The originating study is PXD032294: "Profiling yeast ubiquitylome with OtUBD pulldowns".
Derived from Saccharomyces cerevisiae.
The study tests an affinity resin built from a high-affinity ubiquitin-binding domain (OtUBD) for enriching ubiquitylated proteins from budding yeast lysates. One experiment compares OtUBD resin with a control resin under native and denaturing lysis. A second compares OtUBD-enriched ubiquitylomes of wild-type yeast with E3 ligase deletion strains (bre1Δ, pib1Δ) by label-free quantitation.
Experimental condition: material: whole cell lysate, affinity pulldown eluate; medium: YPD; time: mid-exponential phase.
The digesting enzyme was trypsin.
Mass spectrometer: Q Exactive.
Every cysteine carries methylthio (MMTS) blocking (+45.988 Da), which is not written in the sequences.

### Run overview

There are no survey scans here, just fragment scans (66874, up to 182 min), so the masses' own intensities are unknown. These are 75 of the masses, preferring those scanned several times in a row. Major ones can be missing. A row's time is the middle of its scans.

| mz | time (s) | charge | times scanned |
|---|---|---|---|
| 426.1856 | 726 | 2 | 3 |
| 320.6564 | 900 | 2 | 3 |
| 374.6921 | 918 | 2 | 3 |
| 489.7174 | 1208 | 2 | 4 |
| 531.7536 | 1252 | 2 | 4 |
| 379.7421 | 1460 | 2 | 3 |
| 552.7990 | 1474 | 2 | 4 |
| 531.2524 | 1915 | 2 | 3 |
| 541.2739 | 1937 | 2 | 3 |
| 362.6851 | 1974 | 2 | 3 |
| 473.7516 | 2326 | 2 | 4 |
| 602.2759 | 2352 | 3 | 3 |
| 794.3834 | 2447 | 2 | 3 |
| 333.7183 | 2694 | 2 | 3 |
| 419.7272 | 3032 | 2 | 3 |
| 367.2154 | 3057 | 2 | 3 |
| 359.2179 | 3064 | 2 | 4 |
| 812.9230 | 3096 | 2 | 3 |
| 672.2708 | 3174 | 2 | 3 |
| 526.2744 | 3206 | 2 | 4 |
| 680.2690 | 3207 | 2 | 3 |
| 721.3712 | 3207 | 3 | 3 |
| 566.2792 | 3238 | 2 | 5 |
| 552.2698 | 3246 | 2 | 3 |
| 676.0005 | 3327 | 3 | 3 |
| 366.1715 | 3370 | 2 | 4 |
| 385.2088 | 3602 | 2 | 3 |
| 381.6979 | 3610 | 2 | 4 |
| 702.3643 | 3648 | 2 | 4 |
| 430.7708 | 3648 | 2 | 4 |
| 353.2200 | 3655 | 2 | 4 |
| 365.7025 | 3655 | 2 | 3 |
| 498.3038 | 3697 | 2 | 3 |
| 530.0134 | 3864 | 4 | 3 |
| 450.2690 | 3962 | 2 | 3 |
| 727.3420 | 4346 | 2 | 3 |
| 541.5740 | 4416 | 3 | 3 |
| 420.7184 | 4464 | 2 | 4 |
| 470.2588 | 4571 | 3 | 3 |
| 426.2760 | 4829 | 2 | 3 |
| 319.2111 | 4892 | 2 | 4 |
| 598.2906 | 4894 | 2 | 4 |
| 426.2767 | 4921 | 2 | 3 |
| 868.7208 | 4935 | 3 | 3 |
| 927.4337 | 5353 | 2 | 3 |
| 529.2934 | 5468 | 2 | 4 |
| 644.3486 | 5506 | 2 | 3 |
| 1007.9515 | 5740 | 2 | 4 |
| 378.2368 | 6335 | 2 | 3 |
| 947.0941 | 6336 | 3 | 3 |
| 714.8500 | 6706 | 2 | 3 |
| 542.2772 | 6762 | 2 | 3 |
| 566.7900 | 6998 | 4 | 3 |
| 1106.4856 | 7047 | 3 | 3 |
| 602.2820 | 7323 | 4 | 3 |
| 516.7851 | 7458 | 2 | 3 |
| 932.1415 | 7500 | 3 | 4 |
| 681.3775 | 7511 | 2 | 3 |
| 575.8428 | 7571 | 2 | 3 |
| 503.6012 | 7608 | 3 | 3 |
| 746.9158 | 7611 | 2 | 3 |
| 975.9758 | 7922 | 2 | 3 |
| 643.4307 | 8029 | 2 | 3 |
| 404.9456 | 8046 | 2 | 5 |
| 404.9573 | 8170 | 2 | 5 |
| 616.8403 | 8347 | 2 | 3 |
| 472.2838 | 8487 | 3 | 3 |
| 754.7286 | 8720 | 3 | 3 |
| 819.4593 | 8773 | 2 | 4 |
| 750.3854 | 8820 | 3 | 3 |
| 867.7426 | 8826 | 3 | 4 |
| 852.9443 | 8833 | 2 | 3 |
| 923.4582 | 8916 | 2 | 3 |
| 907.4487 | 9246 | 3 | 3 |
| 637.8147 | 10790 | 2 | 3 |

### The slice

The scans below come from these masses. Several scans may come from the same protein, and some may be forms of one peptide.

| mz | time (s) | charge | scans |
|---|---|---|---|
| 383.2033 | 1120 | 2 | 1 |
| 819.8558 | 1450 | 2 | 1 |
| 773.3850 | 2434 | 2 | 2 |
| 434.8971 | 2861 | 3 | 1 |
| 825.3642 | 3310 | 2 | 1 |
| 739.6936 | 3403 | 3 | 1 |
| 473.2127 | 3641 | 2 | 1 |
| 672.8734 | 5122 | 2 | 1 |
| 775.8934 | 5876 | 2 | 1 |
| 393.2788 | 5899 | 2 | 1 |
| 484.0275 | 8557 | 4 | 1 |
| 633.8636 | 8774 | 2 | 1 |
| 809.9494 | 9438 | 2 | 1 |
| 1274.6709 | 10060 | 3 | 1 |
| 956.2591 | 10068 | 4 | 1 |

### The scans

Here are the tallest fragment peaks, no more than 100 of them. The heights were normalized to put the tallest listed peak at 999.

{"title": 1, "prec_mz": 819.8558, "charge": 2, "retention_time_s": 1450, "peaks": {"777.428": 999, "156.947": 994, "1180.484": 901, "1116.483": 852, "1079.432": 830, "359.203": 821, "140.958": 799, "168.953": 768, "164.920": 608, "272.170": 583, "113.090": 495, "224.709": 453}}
Fragment matches: y2 272.17 | y3 359.20 | y9 1079.43 | y10 1180.48
Proposed sequence: TTGAQTNM(ox)ESNESPR
Est. probability: 90%
Source protein: Glycerol uptake/efflux facilitator protein (FPS1, P23900)

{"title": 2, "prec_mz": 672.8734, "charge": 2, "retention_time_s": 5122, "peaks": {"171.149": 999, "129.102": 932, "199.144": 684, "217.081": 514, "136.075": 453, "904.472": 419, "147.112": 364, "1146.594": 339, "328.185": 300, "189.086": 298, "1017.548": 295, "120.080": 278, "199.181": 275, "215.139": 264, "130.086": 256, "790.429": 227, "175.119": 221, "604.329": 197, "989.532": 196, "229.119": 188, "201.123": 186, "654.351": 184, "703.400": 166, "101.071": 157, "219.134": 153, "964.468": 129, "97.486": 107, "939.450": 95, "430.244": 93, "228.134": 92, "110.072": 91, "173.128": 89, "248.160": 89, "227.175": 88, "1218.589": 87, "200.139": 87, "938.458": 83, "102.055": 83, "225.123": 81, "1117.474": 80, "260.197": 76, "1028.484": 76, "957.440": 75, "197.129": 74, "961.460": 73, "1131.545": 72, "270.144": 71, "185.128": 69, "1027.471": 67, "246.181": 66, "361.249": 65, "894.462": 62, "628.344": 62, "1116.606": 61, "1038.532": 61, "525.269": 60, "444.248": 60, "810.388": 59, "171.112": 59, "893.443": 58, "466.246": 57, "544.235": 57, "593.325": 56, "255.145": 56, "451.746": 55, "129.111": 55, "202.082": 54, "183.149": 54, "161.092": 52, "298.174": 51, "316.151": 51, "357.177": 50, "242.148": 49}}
Fragment matches: Imm-E 102.06 | y1-H2O 129.10 | y1-NH3 130.09 | y1 147.11 | a2 171.15 | b2 199.14 | y2 248.16 | b3 328.19 | int ELN 357.18 | y5 604.33 | y6 703.40 | y7 790.43 | y8 904.47 | y9 1017.55 | y10 1146.59
Proposed sequence: VVELNSVNEITK
Est. probability: 99%
Source protein: Cold tolerance protein 1 (CTO1, P25616)

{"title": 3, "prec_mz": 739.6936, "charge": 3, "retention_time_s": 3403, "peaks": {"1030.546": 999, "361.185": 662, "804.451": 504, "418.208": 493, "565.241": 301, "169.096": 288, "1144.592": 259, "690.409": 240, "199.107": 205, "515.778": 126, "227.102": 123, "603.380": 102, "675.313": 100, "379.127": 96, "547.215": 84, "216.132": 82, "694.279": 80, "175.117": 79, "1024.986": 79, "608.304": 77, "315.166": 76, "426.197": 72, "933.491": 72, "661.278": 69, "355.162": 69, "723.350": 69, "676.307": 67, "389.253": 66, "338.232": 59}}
Fragment matches: b2 169.10 | y1 175.12 | int PE-CO 199.11 | int SK 216.13 | int PE 227.10 | int PEQ 355.16 | y3 389.25 | b4 426.20 | y9²⁺ 515.78 | y5 603.38 | y6 690.41 | y7 804.45 | y8 933.49 | y18²⁺ 1024.99 | y9 1030.55 | y10 1144.59
Proposed sequence: APEQTSDESKNPENSTLLTR
Est. probability: 99%
Source protein: Triacylglycerol lipase 4 (TGL4, P36165)

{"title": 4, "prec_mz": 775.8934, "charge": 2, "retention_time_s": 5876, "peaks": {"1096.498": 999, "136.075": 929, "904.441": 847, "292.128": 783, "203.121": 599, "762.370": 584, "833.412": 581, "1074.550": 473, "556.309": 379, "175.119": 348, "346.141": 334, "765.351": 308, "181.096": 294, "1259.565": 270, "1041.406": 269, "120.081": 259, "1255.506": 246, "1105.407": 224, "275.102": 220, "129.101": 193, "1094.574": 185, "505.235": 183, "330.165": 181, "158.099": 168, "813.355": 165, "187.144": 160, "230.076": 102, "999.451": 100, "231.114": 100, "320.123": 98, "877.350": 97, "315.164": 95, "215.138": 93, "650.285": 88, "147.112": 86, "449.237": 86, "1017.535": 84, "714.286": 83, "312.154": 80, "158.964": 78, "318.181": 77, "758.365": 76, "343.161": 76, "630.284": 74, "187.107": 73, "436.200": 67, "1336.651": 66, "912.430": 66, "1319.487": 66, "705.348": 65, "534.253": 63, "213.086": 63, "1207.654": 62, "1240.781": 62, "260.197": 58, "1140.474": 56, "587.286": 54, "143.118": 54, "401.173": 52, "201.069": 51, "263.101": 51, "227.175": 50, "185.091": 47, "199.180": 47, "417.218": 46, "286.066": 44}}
Fragment matches: Imm-F 120.08 | y1 175.12 | a2 187.14 | b2 215.14 | b3-H2O 312.15 | int FGL 318.18 | int DFG 320.12 | b3 330.17 | y3-NH3 401.17 | y4 505.24 | b5 534.25 | y5-NH3 587.29 | y6 705.35 | y7 762.37 | y8 833.41 | y9 904.44 | y10 1017.54 | y11 1074.55 | y13 1336.65
Proposed sequence: LTDFGLAAGTVSNER
Est. probability: 99%
Source protein: Serine/threonine-protein kinase DBF20 (DBF20, P32328)

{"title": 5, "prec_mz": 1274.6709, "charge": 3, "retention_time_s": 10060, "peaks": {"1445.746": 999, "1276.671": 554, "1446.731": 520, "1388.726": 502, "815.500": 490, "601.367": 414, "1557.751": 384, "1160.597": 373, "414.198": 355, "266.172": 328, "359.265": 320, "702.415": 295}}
Fragment matches: y3 359.27 | b4 414.20 | y5 601.37 | y6 702.42 | y7 815.50 | y12 1388.73 | y13 1445.75
Proposed sequence: ENAVLYKPTFLANQITLALM(ox)QGLDTEDLTNQLVK selected as M+1
Est. probability: 65%
Lower-ranked matches: ENAVLYKPTFLAN(deam)QITLALM(ox)QGLDTEDLTNQLVK (20%)
Source protein: Coatomer subunit epsilon (SEC28, P40509)

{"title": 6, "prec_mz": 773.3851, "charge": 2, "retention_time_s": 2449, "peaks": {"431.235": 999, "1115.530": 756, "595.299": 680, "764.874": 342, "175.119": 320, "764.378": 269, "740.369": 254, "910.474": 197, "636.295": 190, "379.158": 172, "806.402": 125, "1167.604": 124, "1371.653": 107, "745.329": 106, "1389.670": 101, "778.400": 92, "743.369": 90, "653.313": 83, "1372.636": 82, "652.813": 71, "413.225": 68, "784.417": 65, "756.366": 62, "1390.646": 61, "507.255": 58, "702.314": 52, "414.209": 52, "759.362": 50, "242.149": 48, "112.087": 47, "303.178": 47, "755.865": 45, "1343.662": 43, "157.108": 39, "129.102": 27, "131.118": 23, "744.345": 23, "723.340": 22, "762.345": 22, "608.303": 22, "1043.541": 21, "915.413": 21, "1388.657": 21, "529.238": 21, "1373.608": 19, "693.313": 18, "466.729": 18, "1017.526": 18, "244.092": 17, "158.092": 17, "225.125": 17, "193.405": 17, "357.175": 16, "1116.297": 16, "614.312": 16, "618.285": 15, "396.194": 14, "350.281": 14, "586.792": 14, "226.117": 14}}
Fragment matches: none
Proposed sequence: none found

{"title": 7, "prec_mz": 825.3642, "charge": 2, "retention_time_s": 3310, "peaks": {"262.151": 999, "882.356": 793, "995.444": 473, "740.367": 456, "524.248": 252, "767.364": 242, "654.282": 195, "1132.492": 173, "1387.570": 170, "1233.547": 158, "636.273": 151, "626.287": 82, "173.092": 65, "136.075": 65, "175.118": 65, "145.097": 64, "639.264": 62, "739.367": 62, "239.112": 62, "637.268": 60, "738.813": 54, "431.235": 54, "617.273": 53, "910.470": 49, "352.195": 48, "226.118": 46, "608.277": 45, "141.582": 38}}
Fragment matches: none
Proposed sequence: unassigned

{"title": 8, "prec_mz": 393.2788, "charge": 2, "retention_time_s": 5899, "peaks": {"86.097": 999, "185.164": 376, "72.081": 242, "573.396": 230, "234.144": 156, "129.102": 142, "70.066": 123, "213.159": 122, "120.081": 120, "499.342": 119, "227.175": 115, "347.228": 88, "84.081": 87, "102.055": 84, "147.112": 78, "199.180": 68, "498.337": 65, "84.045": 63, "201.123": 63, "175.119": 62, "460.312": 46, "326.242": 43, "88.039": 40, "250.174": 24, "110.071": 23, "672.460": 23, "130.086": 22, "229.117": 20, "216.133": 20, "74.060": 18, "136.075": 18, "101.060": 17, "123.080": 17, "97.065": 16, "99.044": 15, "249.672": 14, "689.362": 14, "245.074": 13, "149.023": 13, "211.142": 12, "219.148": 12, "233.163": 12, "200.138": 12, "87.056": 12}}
Fragment matches: Imm-V 72.08 | Imm-K-NH3 84.08 | Imm-L/I 86.10 | y1-H2O 129.10 | y1-NH3 130.09 | y1 147.11 | a2 185.16 | int LL-CO 199.18 | int IS 201.12 | b2 213.16 | y2-H2O 216.13 | int LL 227.18 | y2 234.14 | b3 326.24 | y3 347.23 | y4 460.31 | y5 573.40 | y6 672.46
Proposed sequence: LVLLISK
Est. probability: 99%
Source protein: Glucose N-acetyltransferase 1 (GNT1, Q12096)

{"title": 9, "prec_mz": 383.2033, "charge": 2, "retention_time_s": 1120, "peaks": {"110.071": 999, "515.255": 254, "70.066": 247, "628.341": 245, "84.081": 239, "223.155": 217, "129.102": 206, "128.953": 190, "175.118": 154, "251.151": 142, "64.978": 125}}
Fragment matches: Imm-K-NH3 84.08 | Imm-H 110.07 | y1-H2O 129.10 | y6 628.34
Proposed sequence: HSHVGTK
Est. probability: 60%
Source protein: Triacylglycerol lipase 4 (TGL4, P36165), if the peptide is right

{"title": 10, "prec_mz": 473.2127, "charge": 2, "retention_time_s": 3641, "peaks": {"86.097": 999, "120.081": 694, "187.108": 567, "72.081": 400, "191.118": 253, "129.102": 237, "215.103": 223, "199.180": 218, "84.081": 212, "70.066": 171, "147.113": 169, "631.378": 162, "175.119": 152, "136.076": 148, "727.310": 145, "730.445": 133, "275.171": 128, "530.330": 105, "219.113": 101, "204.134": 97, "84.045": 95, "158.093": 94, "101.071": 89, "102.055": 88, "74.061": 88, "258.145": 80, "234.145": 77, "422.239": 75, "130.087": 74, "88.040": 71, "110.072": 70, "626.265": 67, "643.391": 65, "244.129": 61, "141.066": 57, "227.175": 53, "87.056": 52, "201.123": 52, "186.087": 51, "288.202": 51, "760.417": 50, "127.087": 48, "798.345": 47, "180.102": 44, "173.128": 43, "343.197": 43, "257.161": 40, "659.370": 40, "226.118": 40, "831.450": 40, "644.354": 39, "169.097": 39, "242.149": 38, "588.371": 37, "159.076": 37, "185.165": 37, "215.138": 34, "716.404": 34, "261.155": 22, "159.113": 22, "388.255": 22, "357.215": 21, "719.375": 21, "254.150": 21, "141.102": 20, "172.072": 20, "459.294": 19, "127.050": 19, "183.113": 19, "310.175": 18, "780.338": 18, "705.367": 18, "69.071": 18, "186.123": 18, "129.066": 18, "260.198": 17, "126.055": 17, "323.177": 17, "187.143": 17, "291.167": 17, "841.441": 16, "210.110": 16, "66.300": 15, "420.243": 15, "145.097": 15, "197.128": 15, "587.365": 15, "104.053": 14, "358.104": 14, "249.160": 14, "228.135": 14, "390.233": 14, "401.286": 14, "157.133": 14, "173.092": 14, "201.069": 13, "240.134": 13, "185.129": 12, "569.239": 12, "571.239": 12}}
Fragment matches: Imm-V 72.08 | Imm-T 74.06 | Imm-K-NH3 84.08 | Imm-F 120.08 | y1-H2O 129.10 | y1-NH3 130.09 | y1 147.11 | a2 191.12 | b2 219.11 | y2 234.15 | y4 420.24 | y5 569.24 | y6 626.27 | y7 727.31 | y8-H2O 780.34 | y8 798.35
Proposed sequence: FATGCSVSK
Est. probability: 99%
Source protein: Translation machinery-associated protein 22 (TMA22, P47089)

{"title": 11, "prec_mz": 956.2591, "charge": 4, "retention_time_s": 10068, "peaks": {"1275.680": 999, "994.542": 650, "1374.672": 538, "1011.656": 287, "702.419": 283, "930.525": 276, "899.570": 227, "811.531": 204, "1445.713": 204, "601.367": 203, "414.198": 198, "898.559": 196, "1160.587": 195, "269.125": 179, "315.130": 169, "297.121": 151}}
Fragment matches: b3-H2O 297.12 | b3 315.13 | b4 414.20 | y5 601.37 | y6 702.42 | y8 930.53 | b18²⁺ 994.54
Proposed sequence: ENAVLYKPTFLANQITLALM(ox)QGLDTEDLTNQLVK selected as M+1
Est. probability: 60%
Source protein: Coatomer subunit epsilon (SEC28, P40509), if the peptide is right

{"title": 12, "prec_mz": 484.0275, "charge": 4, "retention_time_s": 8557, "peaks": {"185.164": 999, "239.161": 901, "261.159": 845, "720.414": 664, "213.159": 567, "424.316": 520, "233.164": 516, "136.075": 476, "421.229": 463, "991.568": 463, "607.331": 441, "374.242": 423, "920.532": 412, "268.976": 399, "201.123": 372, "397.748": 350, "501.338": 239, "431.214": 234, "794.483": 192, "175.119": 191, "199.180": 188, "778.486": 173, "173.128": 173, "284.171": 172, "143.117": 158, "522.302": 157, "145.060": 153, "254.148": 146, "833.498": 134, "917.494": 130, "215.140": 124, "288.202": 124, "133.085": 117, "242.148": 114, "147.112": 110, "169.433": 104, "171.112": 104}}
Fragment matches: y1 147.11 | a2 185.16 | b2 213.16 | int GAI 242.15 | y2 284.17 | y3 421.23 | y5 607.33 | y6 720.41 | y7 833.50 | y8 920.53 | y9 991.57
Proposed sequence: VISGSSAGAIVASILSVHHK
Est. probability: 99%
Source protein: Triacylglycerol lipase 4 (TGL4, P36165)

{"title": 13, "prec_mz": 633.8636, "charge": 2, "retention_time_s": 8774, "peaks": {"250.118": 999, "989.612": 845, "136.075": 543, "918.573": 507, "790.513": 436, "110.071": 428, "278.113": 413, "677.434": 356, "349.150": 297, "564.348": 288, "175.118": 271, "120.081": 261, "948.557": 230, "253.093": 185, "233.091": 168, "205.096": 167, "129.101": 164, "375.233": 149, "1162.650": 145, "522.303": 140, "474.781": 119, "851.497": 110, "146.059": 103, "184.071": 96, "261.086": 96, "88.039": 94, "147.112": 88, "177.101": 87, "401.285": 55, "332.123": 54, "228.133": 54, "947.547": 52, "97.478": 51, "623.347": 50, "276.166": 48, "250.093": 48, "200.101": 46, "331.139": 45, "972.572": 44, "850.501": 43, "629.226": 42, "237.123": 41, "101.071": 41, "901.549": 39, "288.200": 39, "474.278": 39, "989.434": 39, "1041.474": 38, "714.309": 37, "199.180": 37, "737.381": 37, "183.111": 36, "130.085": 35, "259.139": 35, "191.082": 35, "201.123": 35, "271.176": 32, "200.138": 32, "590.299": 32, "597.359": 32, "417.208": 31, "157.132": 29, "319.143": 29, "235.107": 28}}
Fragment matches: Imm-Q 101.07 | Imm-Y 136.08 | y1 175.12 | int AQ 200.10 | int YA 235.11 | a2 250.12 | b2-NH3 261.09 | y2-NH3 271.18 | b2 278.11 | y2 288.20 | b3-H2O 331.14 | b3-NH3 332.12 | b3 349.15 | y3 401.29 | y4 564.35 | y5 677.43 | y6 790.51 | y7-NH3 901.55 | y7 918.57 | y8 989.61
Proposed sequence: NYAQLLYIIR
Est. probability: 99%
Source protein: Triacylglycerol lipase 4 (TGL4, P36165)

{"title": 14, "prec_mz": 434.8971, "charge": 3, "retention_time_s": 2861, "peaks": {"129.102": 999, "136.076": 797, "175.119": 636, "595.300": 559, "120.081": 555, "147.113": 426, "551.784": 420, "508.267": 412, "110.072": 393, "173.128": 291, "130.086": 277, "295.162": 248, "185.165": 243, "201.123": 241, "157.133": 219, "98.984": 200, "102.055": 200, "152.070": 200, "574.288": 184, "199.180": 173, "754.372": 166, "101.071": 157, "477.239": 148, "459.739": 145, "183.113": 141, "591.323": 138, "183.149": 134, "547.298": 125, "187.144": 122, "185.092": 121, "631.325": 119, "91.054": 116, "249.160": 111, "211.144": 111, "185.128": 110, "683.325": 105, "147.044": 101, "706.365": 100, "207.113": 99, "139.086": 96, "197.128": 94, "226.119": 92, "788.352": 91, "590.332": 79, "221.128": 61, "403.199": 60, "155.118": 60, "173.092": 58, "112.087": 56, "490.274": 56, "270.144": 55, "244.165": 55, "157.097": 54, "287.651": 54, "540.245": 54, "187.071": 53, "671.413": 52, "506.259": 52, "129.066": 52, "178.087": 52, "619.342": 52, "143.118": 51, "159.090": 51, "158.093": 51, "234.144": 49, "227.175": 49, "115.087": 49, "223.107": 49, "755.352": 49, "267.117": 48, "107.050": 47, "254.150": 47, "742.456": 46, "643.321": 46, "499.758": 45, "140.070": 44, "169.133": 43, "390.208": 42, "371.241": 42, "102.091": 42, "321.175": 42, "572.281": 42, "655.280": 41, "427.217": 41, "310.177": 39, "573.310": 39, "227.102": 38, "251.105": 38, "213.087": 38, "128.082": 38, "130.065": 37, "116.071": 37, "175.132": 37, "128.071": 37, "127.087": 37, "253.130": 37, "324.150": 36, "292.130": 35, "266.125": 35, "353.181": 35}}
Fragment matches: Imm-R-NH3 112.09 | y1-NH3 158.09 | a2 173.13 | y1 175.12 | b2-H2O 183.11 | b2 201.12 | b3-H2O 270.14 | y5²⁺ 295.16 | y7²⁺ 403.20 | int PLTD 427.22 | y8²⁺ 459.74 | y9-NH3²⁺ 499.76 | y9²⁺ 508.27 | y10²⁺ 551.78 | y11²⁺ 595.30
Proposed sequence: LSSPLTDSGNRR
Est. probability: 99%
Source protein: tRNA (uracil(54)-C(5))-methyltransferase (TRM2, P33753)

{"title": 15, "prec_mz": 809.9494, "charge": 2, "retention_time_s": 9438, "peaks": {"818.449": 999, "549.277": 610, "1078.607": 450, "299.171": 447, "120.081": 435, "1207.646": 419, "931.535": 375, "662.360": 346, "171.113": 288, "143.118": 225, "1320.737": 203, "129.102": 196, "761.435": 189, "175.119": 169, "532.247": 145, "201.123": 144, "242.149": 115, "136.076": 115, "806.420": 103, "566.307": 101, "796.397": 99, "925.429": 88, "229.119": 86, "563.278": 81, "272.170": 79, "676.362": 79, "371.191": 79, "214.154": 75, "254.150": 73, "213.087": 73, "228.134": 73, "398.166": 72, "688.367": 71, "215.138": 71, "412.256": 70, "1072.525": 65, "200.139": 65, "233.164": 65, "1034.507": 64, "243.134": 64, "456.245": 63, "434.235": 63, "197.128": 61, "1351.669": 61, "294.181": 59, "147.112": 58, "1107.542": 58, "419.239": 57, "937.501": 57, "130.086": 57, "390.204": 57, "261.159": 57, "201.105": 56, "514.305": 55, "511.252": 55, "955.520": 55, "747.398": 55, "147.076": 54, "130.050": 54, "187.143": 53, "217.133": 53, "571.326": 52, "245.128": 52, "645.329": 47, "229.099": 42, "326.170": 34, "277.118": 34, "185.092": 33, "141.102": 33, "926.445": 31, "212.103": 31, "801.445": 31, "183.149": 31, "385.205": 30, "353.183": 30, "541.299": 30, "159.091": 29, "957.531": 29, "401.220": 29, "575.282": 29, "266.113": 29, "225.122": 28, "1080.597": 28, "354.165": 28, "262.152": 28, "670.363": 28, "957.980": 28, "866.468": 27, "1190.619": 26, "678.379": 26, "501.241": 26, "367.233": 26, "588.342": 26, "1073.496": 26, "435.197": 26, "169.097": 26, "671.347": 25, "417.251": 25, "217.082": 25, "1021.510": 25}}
Fragment matches: Imm-F 120.08 | Imm-Y 136.08 | a2 143.12 | b2 171.11 | y1 175.12 | int PN 212.10 | int IQ-CO 214.15 | int IE-CO 215.14 | int IE-H2O 225.12 | int FL-CO 233.16 | int IQ 242.15 | int IE 243.13 | int FL 261.16 | int EF 277.12 | b3 299.17 | int QIE-H2O 353.18 | int GVLP 367.23 | int QIE 371.19 | int IEF 390.20 | y7-NH3²⁺ 401.22 | b4 412.26 | int FLGV 417.25 | y3-NH3 435.20 | y4-NH3 532.25 | b5 541.30 | y4 549.28 | y5-NH3 645.33 | y5 662.36 | b6-H2O 670.36 | b6-NH3 671.35 | b6 688.37 | y6 761.44 | b7 801.45 | y7 818.45 | y8 931.54 | b9 957.53 | y9 1078.61 | y10-NH3 1190.62 | y10 1207.65 | y11 1320.74
Proposed sequence: GIQIEFLGVLPNYR
Est. probability: 99%
Source protein: N-alpha-acetyltransferase NAT5 (NAT5, Q08689)

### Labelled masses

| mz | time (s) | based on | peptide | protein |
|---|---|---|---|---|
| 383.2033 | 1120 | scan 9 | HSHVGTK (uncertain) | TGL4, if the peptide is right |
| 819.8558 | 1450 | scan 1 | TTGAQTNM(ox)ESNESPR | FPS1 |
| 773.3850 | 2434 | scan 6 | unknown | - |
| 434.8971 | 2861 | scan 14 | LSSPLTDSGNRR | TRM2 |
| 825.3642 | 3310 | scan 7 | unknown | - |
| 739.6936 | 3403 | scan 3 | APEQTSDESKNPENSTLLTR | TGL4 |
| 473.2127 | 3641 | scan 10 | FATGCSVSK | TMA22 |
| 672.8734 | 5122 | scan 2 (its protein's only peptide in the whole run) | VVELNSVNEITK | CTO1 (rests on one peptide) |
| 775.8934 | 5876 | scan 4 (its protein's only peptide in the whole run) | LTDFGLAAGTVSNER | DBF20 (rests on one peptide) |
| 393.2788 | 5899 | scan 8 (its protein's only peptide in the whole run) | LVLLISK | GNT1 (rests on one peptide) |
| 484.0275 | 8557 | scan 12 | VISGSSAGAIVASILSVHHK | TGL4 |
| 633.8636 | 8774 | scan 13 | NYAQLLYIIR | TGL4 |
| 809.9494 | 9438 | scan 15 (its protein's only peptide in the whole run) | GIQIEFLGVLPNYR | NAT5 (rests on one peptide) |
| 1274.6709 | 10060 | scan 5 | ENAVLYKPTFLANQITLALM(ox)QGLDTEDLTNQLVK selected as M+1 (uncertain) | SEC28 |
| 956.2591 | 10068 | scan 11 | ENAVLYKPTFLANQITLALM(ox)QGLDTEDLTNQLVK selected as M+1 (uncertain) | SEC28, if the peptide is right |

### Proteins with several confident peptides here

- Scans 3, 12 and 13: 3 peptides of Triacylglycerol lipase 4 (TGL4, P36165). These scans cover residues 206-215, 310-329 and 655-674 of its 910 residues. Scan 9 may belong here too.